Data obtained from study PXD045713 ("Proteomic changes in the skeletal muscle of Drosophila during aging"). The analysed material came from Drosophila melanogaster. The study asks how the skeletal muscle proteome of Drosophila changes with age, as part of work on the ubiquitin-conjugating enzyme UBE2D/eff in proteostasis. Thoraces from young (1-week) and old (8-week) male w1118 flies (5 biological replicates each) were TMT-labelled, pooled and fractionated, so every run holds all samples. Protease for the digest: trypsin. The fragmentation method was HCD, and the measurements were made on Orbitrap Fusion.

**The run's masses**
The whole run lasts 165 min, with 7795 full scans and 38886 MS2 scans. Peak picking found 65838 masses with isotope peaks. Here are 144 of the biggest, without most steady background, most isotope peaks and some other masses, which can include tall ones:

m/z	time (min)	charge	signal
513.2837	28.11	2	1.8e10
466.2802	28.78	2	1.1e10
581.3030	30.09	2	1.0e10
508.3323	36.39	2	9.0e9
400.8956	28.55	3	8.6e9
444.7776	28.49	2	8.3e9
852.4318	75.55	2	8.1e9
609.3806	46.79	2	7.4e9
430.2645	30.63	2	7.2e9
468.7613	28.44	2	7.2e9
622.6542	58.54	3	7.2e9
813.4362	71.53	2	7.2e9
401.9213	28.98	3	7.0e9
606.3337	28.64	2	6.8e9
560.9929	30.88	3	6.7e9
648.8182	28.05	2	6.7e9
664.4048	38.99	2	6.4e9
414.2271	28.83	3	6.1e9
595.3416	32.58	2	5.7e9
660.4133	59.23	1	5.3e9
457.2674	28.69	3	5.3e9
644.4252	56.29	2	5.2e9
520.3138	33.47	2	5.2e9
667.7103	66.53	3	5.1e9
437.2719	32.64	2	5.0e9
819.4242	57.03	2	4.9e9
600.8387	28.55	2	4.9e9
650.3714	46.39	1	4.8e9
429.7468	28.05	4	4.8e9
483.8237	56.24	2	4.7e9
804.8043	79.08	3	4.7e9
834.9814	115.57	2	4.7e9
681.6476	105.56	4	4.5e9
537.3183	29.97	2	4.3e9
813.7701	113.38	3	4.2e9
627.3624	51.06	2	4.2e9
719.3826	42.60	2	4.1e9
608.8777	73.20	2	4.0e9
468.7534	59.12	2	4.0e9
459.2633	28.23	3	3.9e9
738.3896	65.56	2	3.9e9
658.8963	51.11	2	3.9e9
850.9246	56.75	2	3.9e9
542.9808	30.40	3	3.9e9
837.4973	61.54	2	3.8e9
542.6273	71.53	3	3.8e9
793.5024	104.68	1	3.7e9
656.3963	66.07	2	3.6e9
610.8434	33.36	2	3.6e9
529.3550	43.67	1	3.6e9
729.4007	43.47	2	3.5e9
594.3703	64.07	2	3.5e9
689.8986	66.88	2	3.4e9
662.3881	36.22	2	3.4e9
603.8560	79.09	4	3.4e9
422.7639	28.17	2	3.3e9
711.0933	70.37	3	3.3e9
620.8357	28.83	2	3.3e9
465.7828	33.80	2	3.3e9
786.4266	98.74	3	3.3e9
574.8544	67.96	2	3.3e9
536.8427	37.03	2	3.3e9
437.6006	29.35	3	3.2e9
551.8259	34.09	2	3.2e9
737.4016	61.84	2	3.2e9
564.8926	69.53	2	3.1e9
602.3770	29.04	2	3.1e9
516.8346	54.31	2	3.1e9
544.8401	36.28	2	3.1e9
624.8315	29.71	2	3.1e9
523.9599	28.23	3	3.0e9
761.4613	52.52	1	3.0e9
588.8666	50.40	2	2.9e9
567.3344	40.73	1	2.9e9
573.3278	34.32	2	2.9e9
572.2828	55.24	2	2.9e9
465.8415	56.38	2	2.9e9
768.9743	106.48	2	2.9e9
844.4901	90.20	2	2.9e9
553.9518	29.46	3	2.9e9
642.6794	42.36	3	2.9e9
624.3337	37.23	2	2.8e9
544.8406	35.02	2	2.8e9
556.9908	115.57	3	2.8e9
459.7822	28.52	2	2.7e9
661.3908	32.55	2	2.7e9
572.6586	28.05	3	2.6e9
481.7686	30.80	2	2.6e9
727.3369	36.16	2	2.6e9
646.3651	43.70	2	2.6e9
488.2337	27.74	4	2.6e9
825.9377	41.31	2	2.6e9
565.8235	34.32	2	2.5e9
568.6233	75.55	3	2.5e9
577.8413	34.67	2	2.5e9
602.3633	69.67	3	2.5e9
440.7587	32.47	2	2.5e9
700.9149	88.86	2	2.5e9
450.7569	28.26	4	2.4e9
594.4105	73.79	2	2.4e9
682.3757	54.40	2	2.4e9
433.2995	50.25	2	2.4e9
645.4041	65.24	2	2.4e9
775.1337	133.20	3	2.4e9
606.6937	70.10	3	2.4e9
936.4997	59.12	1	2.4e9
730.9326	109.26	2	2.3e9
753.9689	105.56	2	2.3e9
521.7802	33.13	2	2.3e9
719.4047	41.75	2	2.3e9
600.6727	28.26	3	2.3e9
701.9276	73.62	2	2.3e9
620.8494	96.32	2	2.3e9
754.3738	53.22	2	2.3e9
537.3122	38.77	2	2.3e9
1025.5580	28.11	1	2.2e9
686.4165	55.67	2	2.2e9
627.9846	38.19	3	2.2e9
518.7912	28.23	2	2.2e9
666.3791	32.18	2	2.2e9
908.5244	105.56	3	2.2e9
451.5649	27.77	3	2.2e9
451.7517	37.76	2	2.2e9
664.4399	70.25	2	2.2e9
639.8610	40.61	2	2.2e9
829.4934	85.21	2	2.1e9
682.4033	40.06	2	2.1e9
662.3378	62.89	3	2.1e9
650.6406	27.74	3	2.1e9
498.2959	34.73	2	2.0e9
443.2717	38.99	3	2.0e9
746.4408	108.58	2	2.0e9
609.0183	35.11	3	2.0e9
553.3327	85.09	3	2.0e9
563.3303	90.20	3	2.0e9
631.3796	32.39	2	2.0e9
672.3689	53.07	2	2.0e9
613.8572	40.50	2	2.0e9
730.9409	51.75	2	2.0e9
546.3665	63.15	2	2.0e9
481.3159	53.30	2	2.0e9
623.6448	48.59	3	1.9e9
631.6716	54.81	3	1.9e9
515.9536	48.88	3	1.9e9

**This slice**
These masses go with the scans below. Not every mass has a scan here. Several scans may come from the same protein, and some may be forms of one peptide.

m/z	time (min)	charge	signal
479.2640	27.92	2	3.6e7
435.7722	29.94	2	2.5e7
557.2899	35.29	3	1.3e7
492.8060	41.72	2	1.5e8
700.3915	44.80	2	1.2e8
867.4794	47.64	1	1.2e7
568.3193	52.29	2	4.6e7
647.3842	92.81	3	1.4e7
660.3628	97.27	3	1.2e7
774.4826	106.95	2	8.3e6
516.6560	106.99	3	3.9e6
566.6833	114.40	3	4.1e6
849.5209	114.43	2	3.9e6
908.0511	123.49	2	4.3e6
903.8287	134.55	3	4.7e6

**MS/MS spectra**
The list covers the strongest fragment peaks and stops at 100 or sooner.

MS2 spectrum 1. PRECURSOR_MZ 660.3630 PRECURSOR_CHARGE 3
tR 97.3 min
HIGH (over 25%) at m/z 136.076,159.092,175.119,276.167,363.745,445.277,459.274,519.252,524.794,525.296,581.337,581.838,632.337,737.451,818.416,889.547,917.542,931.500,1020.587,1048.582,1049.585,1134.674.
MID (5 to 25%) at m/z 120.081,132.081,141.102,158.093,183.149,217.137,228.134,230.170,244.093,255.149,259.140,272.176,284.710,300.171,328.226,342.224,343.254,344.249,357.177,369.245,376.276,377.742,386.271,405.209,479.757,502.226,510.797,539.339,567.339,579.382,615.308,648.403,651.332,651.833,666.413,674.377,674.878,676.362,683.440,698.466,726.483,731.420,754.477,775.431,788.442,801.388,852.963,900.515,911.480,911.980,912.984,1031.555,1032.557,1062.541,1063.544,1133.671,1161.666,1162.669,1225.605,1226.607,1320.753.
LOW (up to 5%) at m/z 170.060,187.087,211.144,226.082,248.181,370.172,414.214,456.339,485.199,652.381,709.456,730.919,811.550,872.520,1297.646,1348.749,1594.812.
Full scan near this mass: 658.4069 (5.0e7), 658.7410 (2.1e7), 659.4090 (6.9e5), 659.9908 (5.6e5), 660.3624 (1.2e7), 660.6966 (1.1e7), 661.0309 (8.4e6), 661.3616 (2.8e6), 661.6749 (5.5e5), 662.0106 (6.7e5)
Ions assigned: 175.12: y1, 276.17: y2, 405.21: y3, 519.25: y4, 632.34: y5, 818.42: y6, 931.50: y7, 1062.54: y8, 1225.61: y9, 386.27: b1, 683.44: b4, 342.22: b4^2, 754.48: b5, 377.74: b5^2, 917.54: b6, 459.27: b6^2, 1048.58: b7, 524.79: b7^2, 1161.67: b8, 581.34: b8^2, 674.38: b9^2, 730.92: b10^2, 158.09: y1-17, 259.14: y2-17, 502.23: y4-17, 615.31: y5-17, 801.39: y6-17, 579.38: b3-17, 666.41: b4-17, 737.45: b5-17, 900.52: b6-17, 1031.56: b7-17, 726.48: a5, 889.55: a6, 1020.59: a7, 1133.67: a8, 183.15: internal-PL-28, 211.14: internal-PL, 226.08: internal-NE-18, 228.13: internal-LN, 244.09: internal-NE, 272.18: internal-LW-28, 300.17: internal-LW, 357.18: internal-LNE, 414.21: internal-WLN, 136.08: imm Y, 159.09: imm W, 230.17: intact tag, 525.30: b7^2+i, 581.84: b8^2+i, 1032.56: b7-17+i, 1049.59: b7+i, 1063.54: y8+i, 1134.67: a8+i, 1162.67: b8+i, 1226.61: y9+i
Peptide: (tmt)-RPLSAYMLWLNETR (0.99)

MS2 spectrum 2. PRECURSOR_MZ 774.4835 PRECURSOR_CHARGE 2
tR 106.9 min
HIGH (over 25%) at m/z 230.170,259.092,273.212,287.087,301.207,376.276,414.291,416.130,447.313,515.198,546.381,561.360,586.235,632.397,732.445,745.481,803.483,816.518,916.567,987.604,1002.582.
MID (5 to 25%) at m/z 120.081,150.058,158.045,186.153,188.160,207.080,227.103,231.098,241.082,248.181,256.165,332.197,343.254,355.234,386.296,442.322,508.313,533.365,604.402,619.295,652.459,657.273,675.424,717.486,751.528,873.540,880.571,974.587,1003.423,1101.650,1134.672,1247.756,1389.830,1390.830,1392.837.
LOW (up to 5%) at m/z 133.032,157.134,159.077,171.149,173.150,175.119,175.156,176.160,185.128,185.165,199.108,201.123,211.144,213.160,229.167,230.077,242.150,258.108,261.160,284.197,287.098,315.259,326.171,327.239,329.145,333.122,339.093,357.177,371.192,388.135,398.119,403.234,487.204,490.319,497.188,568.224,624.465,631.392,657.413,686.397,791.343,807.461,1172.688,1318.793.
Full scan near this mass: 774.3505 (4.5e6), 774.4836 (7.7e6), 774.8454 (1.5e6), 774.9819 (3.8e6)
Ions assigned: 376.28: y1, 447.31: y2, 546.38: y3, 675.42: y4, 732.45: y5, 803.48: y6, 916.57: y7, 987.60: y8, 1134.67: y9, 1247.76: y10, 301.21: b1, 414.29: b2, 561.36: b3, 632.40: b4, 745.48: b5, 816.52: b6, 873.54: b7, 1002.58: b8, 1101.65: b9, 1172.69: b10, 657.41: y4-18, 273.21: a1, 386.30: a2, 533.37: a3, 604.40: a4, 717.49: a5, 974.59: a8, 157.13: internal-AI-28, 185.13: internal-AI, 242.15: internal-IAG, 256.17: internal-AIA, 258.11: internal-AGE, 261.16: internal-LF, 332.20: internal-LFA, 357.18: internal-AGEV, 371.19: internal-IAGE, 403.23: internal-FAIA, 120.08: imm F, 230.17: intact tag
Peptide: (tmt)-ALFAIAGEVAK(tmt) (0.99)

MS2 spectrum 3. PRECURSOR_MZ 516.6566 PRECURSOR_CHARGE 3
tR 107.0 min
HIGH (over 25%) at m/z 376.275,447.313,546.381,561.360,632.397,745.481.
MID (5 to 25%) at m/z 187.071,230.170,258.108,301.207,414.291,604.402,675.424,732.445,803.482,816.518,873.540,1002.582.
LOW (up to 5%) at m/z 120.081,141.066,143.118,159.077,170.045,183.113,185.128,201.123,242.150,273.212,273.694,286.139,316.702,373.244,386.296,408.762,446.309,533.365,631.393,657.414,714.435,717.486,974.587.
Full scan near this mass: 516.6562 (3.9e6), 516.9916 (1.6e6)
The same neutral mass as scan 2, in a different charge state and at about the same time. The peaks in common include that scan's b7, b8, y1, y2, y3, y4, y5 and y6.
Ions assigned: 376.28: y1, 447.31: y2, 546.38: y3, 273.69: y3^2, 675.42: y4, 732.45: y5, 803.48: y6, 301.21: b1, 414.29: b2, 561.36: b3, 632.40: b4, 745.48: b5, 816.52: b6, 873.54: b7, 1002.58: b8, 657.41: y4-18, 714.44: y5-18, 273.21: a1, 386.30: a2, 533.37: a3, 604.40: a4, 717.49: a5, 974.59: a8, 159.08: internal-GE-28, 185.13: internal-AI, 187.07: internal-GE, 242.15: internal-IAG, 258.11: internal-AGE, 286.14: internal-GEV, 120.08: imm F, 230.17: intact tag
Peptide: (tmt)-ALFAIAGEVAK(tmt) (0.99)

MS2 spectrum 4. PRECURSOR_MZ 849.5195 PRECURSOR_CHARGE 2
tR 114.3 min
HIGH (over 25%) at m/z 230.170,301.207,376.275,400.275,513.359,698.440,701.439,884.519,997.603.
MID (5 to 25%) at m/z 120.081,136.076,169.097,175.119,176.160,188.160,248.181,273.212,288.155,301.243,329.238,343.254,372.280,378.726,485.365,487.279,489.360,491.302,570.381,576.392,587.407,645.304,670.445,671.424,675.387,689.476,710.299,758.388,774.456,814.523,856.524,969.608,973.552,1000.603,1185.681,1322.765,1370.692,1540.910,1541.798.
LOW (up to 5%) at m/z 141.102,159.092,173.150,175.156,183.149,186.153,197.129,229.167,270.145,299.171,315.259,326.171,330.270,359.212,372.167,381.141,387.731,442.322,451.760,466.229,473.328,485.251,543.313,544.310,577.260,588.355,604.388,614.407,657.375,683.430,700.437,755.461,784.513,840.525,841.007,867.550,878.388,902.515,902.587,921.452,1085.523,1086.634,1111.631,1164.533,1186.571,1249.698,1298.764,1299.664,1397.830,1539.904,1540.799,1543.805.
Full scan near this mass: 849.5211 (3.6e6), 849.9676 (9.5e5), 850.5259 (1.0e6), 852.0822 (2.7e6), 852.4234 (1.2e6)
Ions assigned: 376.28: y1, 491.30: y2, 604.39: y3, 701.44: y4, 814.52: y5, 1000.60: y6, 1185.68: y8, 1298.76: y9, 1397.83: y10, 301.21: b1, 400.28: b2, 513.36: b3, 570.38: b4, 698.44: b5, 884.52: b6, 997.60: b7, 1322.77: b10, 683.43: y4-18, 1111.63: y7-17, 273.21: a1, 372.28: a2, 485.37: a3, 670.45: a5, 856.52: a6, 969.61: a7, 841.01: prec-17^2, 299.17: internal-LGQ, 326.17: internal-PID, 372.17: internal-GQW, 485.25: internal-LGQW, 159.09: imm W, 230.17: intact tag
Peptide: (tmt)-AVLGQWLPIDK(tmt) (0.99)

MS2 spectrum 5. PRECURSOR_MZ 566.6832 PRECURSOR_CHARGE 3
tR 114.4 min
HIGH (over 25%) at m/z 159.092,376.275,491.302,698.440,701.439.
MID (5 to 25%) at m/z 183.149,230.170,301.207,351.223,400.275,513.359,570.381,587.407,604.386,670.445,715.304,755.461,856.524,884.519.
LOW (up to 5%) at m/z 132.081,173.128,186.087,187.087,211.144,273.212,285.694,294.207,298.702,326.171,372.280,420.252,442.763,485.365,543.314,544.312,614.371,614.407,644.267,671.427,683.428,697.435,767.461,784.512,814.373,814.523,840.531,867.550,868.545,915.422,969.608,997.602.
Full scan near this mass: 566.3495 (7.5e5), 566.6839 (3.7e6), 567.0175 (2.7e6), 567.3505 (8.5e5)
The same neutral mass as scan 4, in a different charge state and at about the same time. The peaks in common include scan 4's b5, b6, b7, y1, y2, y3, y4 and y5.
Ions assigned: 376.28: y1, 491.30: y2, 604.39: y3, 701.44: y4, 351.22: y4^2, 814.52: y5, 301.21: b1, 400.28: b2, 513.36: b3, 570.38: b4, 698.44: b5, 884.52: b6, 997.60: b7, 683.43: y4-18, 273.21: a1, 372.28: a2, 485.37: a3, 670.45: a5, 856.52: a6, 969.61: a7, 183.15: internal-LP-28, 186.09: internal-GQ, 211.14: internal-LP, 326.17: internal-PID, 159.09: imm W, 230.17: intact tag
Peptide: (tmt)-AVLGQWLPIDK(tmt) (0.99)

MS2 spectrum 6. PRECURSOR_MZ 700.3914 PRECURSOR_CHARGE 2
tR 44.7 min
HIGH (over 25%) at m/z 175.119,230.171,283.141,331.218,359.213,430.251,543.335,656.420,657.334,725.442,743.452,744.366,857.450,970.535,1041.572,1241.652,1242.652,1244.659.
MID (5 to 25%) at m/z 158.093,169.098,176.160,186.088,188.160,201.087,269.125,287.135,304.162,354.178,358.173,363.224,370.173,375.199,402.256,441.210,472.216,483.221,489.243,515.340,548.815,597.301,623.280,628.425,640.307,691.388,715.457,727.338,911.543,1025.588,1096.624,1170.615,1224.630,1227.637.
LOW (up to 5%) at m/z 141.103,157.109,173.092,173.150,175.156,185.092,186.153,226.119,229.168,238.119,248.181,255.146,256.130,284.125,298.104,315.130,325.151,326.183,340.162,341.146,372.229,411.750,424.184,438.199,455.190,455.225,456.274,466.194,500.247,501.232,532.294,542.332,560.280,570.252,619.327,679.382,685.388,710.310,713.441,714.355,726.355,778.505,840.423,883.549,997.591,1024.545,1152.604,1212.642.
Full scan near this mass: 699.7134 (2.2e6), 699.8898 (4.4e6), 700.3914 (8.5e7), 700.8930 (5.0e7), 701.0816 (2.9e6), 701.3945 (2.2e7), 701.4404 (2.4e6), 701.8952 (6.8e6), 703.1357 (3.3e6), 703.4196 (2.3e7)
Ions assigned: 175.12: y1, 304.16: y2, 375.20: y3, 489.24: y4, 560.28: y5, 657.33: y6, 744.37: y7, 857.45: y8, 970.54: y9, 1041.57: y10, 359.21: b1, 430.25: b2, 543.34: b3, 656.42: b4, 743.45: b5, 911.54: b7, 1025.59: b8, 1096.62: b9, 157.11: y1-18, 158.09: y1-17, 287.14: y2-17, 358.17: y3-17, 472.22: y4-17, 640.31: y6-17, 726.36: y7-18, 727.34: y7-17, 840.42: y8-17, 1024.55: y10-17, 725.44: b5-18, 331.22: a1, 402.26: a2, 515.34: a3, 628.43: a4, 715.46: a5, 883.55: a7, 997.59: a8, 691.39: prec-18^2, 141.10: internal-PA-28, 169.10: internal-PA, 173.09: internal-AE-28, 185.09: internal-SP, 186.09: internal-AN, 201.09: internal-AE, 238.12: internal-SPA-18, 256.13: internal-SPA, 283.14: internal-PAN, 315.13: internal-NAE, 354.18: internal-PANA, 370.17: internal-SPAN, 483.22: internal-PANAE, 230.17: intact tag
Peptide: (tmt)-EALLSPANAER (0.99)

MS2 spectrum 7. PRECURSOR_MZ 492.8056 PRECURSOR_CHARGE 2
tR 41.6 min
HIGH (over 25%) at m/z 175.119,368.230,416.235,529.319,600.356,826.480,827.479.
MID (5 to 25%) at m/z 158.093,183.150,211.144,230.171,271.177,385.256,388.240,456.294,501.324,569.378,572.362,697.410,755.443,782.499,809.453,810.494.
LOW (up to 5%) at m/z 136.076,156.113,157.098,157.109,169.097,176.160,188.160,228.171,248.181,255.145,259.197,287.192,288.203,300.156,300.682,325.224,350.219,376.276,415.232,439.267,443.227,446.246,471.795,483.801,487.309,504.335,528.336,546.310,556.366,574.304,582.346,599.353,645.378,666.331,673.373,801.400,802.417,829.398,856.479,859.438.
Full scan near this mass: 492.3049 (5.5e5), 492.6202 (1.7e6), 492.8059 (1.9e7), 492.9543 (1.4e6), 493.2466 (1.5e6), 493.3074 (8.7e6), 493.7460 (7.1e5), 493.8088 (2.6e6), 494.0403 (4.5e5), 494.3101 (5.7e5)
Ions assigned: 175.12: y1, 288.20: y2, 385.26: y3, 456.29: y4, 569.38: y5, 287.19: b1, 416.24: b2, 529.32: b3, 600.36: b4, 697.41: b5, 810.49: b6, 157.11: y1-18, 158.09: y1-17, 271.18: y2-17, 368.23: y3-17, 439.27: y4-17, 582.35: b4-18, 259.20: a1, 388.24: a2, 501.32: a3, 572.36: a4, 782.50: a6, 483.80: prec-18^2, 169.10: internal-AP, 183.15: internal-PL-28, 211.14: internal-PL, 230.17: intact tag
Peptide: (tmt)-GELAPLR (0.99)

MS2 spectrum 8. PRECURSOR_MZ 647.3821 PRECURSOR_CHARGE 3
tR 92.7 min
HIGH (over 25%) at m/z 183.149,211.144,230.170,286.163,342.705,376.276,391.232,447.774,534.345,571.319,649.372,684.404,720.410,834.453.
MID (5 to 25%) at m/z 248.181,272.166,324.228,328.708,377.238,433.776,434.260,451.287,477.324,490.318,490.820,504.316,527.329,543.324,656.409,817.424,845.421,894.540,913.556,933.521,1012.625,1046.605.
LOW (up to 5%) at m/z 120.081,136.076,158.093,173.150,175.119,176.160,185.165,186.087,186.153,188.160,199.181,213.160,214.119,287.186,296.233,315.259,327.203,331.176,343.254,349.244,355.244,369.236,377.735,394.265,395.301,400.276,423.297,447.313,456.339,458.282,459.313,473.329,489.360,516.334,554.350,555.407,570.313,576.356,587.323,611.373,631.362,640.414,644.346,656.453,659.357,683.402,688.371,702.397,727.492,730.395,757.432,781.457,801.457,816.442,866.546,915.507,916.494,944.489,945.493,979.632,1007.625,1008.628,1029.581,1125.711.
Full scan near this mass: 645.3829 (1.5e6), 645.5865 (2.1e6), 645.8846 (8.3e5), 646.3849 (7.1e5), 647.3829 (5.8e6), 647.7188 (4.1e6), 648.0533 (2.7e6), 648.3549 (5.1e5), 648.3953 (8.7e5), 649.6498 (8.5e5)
Ions assigned: 376.28: y1, 477.32: y2, 534.35: y3, 649.37: y4, 720.41: y5, 834.45: y6, 933.52: y7, 1046.61: y8, 377.24: b1, 434.26: b2, 571.32: b3, 286.16: b3^2, 684.40: b4, 342.71: b4^2, 781.46: b5, 391.23: b5^2, 894.54: b6, 447.77: b6^2, 1007.63: b7, 504.32: b7^2, 459.31: y2-18, 516.33: y3-18, 631.36: y4-18, 702.40: y5-18, 816.44: y6-18, 817.42: y6-17, 915.51: y7-18, 916.49: y7-17, 1029.58: y8-17, 349.24: a1, 543.32: a3, 656.41: a4, 866.55: a6, 979.63: a7, 158.09: internal-NA-28, 183.15: internal-LP-28, 185.17: internal-LV-28, 186.09: internal-NA, 211.14: internal-LP, 213.16: internal-LV, 214.12: internal-VN, 324.23: internal-LPL, 327.20: internal-LVN, 423.30: internal-PLLV, 120.08: imm F, 230.17: intact tag, 1008.63: b7+i
Peptide: (tmt)-FGHLPLLVNADGTK(tmt) (0.99)

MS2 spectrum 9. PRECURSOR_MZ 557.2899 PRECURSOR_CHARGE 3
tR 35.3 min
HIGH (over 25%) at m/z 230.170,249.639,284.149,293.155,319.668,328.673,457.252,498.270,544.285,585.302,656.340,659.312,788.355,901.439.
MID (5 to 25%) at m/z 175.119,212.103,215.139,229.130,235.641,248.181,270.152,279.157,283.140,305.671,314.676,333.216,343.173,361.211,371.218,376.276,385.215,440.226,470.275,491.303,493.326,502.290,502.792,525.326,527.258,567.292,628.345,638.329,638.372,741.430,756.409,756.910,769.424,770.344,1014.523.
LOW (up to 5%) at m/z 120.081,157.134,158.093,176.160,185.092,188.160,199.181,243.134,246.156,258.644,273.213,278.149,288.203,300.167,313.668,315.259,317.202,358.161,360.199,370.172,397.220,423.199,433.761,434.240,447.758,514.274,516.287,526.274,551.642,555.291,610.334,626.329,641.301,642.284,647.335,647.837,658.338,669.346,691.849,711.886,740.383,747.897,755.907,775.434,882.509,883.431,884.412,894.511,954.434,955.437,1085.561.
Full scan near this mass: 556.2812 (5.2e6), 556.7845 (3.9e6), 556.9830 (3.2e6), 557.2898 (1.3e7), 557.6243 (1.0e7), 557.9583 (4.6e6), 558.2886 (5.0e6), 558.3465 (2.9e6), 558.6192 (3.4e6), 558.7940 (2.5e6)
Ions assigned: 175.12: y1, 246.16: y2, 360.20: y3, 457.25: y4, 229.13: y4^2, 544.29: y5, 659.31: y6, 788.36: y7, 901.44: y8, 1014.52: y9, 1085.56: y10, 361.21: b1, 498.27: b2, 249.64: b2^2, 585.30: b3, 293.16: b3^2, 656.34: b4, 328.67: b4^2, 769.42: b5, 385.22: b5^2, 882.51: b6, 158.09: y1-17, 343.17: y3-17, 440.23: y4-17, 526.27: y5-18, 527.26: y5-17, 641.30: y6-18, 642.28: y6-17, 770.34: y7-18, 883.43: y8-18, 884.41: y8-17, 567.29: b3-18, 284.15: b3-18^2, 638.33: b4-18, 319.67: b4-18^2, 333.22: a1, 470.28: a2, 628.35: a4, 741.43: a5, 185.09: internal-SP, 212.10: internal-PN, 215.14: internal-LE-28, 243.13: internal-LE, 283.14: internal-PNA, 358.16: internal-LED, 370.17: internal-SPNA, 230.17: intact tag
Peptide: (tmt)-MHSAILEDSPNAR (0.99)

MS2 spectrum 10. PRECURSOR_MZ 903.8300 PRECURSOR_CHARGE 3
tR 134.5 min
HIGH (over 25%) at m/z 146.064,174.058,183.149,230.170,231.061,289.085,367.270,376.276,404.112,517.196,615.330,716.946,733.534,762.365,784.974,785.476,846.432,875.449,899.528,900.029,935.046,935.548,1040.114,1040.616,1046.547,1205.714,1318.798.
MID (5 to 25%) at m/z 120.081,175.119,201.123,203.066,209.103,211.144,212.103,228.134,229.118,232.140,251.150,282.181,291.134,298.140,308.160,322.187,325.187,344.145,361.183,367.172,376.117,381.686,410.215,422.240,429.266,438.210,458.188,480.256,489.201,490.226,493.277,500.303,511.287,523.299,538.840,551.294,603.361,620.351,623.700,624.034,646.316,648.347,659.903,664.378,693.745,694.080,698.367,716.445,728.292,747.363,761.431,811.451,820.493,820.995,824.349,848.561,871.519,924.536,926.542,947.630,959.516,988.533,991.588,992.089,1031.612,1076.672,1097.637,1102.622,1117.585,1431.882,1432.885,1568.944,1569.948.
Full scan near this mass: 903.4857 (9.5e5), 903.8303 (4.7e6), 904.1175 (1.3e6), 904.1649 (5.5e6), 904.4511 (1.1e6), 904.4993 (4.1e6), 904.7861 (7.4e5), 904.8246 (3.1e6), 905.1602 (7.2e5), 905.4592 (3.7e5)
Ions assigned: 376.28: y1, 733.53: y2, 367.27: y2^2, 848.56: y3, 947.63: y4, 1076.67: y5, 538.84: y5^2, 1205.71: y6, 603.36: y6^2, 1318.80: y7, 659.90: y7^2, 1431.88: y8, 716.45: y8^2, 1568.94: y9, 784.97: y9^2, 820.49: y10^2, 899.53: y12^2, 935.05: y13^2, 991.59: y14^2, 1040.11: y15^2, 174.06: b1, 289.09: b2, 404.11: b3, 517.20: b4, 728.29: b6, 824.35: b7-17, 146.06: a1, 376.12: a3, 489.20: a4, 183.15: internal-PL-28, 201.12: internal-DL-28, 203.07: internal-DD-28, 209.10: internal-AH, 211.14: internal-PL, 212.10: internal-NP, 228.13: internal-LN, 229.12: internal-DL, 231.06: internal-DD, 251.15: internal-HL, 282.18: internal-PLA, 322.19: internal-AHL, 325.19: internal-LNP, 344.15: internal-DDL, 367.17: internal-GTAH, 458.19: internal-DDLN, 493.28: internal-HLLE, 511.29: internal-PLAGTA, 230.17: intact tag, 716.95: y8^2+i, 785.48: y9^2+i, 821.00: y10^2+i, 900.03: y12^2+i, 935.55: y13^2+i, 992.09: y14^2+i, 1040.62: y15^2+i, 1432.89: y8+i, 1569.95: y9+i
Peptide: (ac)-MDDLNPLAGTAHLLEEVDK(tmt)K(tmt) (0.90)
Probably mixed in: (tmt)-QAADM(ox)ILLDDNFASIVTGVEEGR, 3+, precursor 903.79. Ions: 175.12: y1, 232.14: y2, 361.18: y3, 429.27: b2, 490.23: y4, 500.30: b3, 615.33: b4, 646.32: y6, 747.36: y7, 762.37: b5, 846.43: y8, 875.45: b6, 959.52: y9, 988.53: b7, 1046.55: y10, 1117.59: y11

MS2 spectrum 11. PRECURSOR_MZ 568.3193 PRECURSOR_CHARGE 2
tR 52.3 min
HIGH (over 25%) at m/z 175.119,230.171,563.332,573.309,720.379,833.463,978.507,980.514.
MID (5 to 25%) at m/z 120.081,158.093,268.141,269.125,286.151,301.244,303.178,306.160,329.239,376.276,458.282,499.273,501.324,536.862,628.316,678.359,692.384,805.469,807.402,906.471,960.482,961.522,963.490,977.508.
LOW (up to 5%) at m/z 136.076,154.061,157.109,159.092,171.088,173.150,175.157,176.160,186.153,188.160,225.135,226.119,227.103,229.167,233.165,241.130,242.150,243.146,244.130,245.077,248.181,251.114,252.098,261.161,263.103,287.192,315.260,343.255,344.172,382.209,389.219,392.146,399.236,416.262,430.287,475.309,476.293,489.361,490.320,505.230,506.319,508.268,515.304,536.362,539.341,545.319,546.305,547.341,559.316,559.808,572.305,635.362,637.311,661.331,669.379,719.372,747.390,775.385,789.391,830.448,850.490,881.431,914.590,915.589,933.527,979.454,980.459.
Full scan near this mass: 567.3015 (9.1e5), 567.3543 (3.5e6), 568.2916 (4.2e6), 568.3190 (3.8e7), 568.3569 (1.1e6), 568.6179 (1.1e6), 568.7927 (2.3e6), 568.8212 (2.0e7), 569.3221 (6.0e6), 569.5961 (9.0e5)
Ions assigned: 175.12: y1, 303.18: y2, 416.26: y3, 563.33: y4, 678.36: y5, 807.40: y6, 329.24: b1, 458.28: b2, 573.31: b3, 720.38: b4, 833.46: b5, 961.52: b6, 157.11: y1-18, 158.09: y1-17, 286.15: y2-17, 399.24: y3-17, 546.31: y4-17, 661.33: y5-17, 789.39: y6-18, 301.24: a1, 430.29: a2, 545.32: a3, 692.38: a4, 805.47: a5, 933.53: a6, 559.32: prec-18^2, 559.81: prec-17^2, 233.17: internal-FI-28, 242.15: internal-IQ, 245.08: internal-ED, 261.16: internal-FI, 263.10: internal-DF, 389.22: internal-FIQ, 392.15: internal-EDF, 505.23: internal-EDFI, 120.08: imm F, 230.17: intact tag
Peptide: (tmt)-VEDFIQR (0.99)

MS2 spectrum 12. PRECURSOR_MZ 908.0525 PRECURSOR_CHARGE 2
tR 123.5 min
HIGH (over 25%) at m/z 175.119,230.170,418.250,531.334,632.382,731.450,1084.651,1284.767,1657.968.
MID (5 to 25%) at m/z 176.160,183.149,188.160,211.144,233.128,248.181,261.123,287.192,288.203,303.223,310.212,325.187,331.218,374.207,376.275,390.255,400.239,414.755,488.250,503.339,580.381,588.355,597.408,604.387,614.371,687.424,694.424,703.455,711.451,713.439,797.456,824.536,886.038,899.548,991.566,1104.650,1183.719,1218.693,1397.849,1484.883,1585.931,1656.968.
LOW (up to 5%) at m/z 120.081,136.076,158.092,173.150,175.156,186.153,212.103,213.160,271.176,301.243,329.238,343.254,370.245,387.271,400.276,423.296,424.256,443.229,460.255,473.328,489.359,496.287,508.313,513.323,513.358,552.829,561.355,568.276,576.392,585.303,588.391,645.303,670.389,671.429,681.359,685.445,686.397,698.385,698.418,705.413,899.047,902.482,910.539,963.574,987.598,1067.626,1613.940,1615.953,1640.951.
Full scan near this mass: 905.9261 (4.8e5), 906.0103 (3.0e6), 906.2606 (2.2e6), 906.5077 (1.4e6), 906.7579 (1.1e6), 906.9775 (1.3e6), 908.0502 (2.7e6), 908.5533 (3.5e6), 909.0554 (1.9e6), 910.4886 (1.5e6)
Ions assigned: 175.12: y1, 288.20: y2, 387.27: y3, 597.41: y5, 711.45: y6, 824.54: y7, 987.60: y8, 1084.65: y9, 1183.72: y10, 1284.77: y11, 1397.85: y12, 1484.88: y13, 331.22: b1, 418.25: b2, 531.33: b3, 632.38: b4, 731.45: b5, 991.57: b7, 1104.65: b8, 1218.69: b9, 158.09: y1-17, 271.18: y2-17, 370.25: y3-17, 580.38: y5-17, 694.42: y6-17, 1067.63: y9-17, 400.24: b2-18, 513.32: b3-18, 614.37: b4-18, 713.44: b5-18, 303.22: a1, 390.26: a2, 503.34: a3, 604.39: a4, 703.46: a5, 963.57: a7, 899.05: prec-18^2, 183.15: internal-PL-28, 211.14: internal-PL, 212.10: internal-NP, 213.16: internal-LV, 233.13: internal-PY-28, 261.12: internal-PY, 310.21: internal-PLV, 325.19: internal-LNP, 374.21: internal-PYL, 423.30: internal-PLVL, 424.26: internal-NPLV, 488.25: internal-PYLN, 585.30: internal-PYLNP, 698.39: internal-PYLNPL, 136.08: imm Y, 230.17: intact tag, 899.55: prec-18^2+i
Peptide: (tmt)-TSLTVPYLNPLVLR (0.99)

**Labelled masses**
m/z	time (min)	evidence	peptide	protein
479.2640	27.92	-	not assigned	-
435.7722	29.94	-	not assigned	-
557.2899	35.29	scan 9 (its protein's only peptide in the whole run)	(tmt)-MHSAILEDSPNAR	Gs2 (rests on one peptide)
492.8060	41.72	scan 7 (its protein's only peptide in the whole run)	(tmt)-GELAPLR	Idgf1 (rests on one peptide)
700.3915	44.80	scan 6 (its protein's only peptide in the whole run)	(tmt)-EALLSPANAER	Coq8 (rests on one peptide)
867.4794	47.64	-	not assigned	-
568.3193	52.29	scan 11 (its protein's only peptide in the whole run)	(tmt)-VEDFIQR	rdgBbeta (rests on one peptide)
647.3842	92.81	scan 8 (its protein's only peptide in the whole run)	(tmt)-FGHLPLLVNADGTK(tmt)	Nondiscriminating glutamyl-tRNA synthetase EARS2, mitochondrial (B5RJ44) (rests on one peptide)
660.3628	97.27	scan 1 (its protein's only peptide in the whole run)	(tmt)-RPLSAYMLWLNETR	HmgZ (rests on one peptide)
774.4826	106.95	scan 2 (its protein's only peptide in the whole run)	(tmt)-ALFAIAGEVAK(tmt)	GatB (rests on one peptide)
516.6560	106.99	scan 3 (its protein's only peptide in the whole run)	(tmt)-ALFAIAGEVAK(tmt)	GatB (rests on one peptide)
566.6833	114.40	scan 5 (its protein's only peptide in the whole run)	(tmt)-AVLGQWLPIDK(tmt)	Ribosome assembly protein 1 (Q9VV61) (rests on one peptide)
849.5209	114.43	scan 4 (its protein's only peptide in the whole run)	(tmt)-AVLGQWLPIDK(tmt)	Ribosome assembly protein 1 (Q9VV61) (rests on one peptide)
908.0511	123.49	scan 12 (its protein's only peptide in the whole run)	(tmt)-TSLTVPYLNPLVLR	Crag (rests on one peptide)
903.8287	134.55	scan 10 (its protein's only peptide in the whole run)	(ac)-MDDLNPLAGTAHLLEEVDK(tmt)K(tmt)	U6 snRNA-associated Sm-like protein LSm1 (Q4V6R8) (rests on one peptide)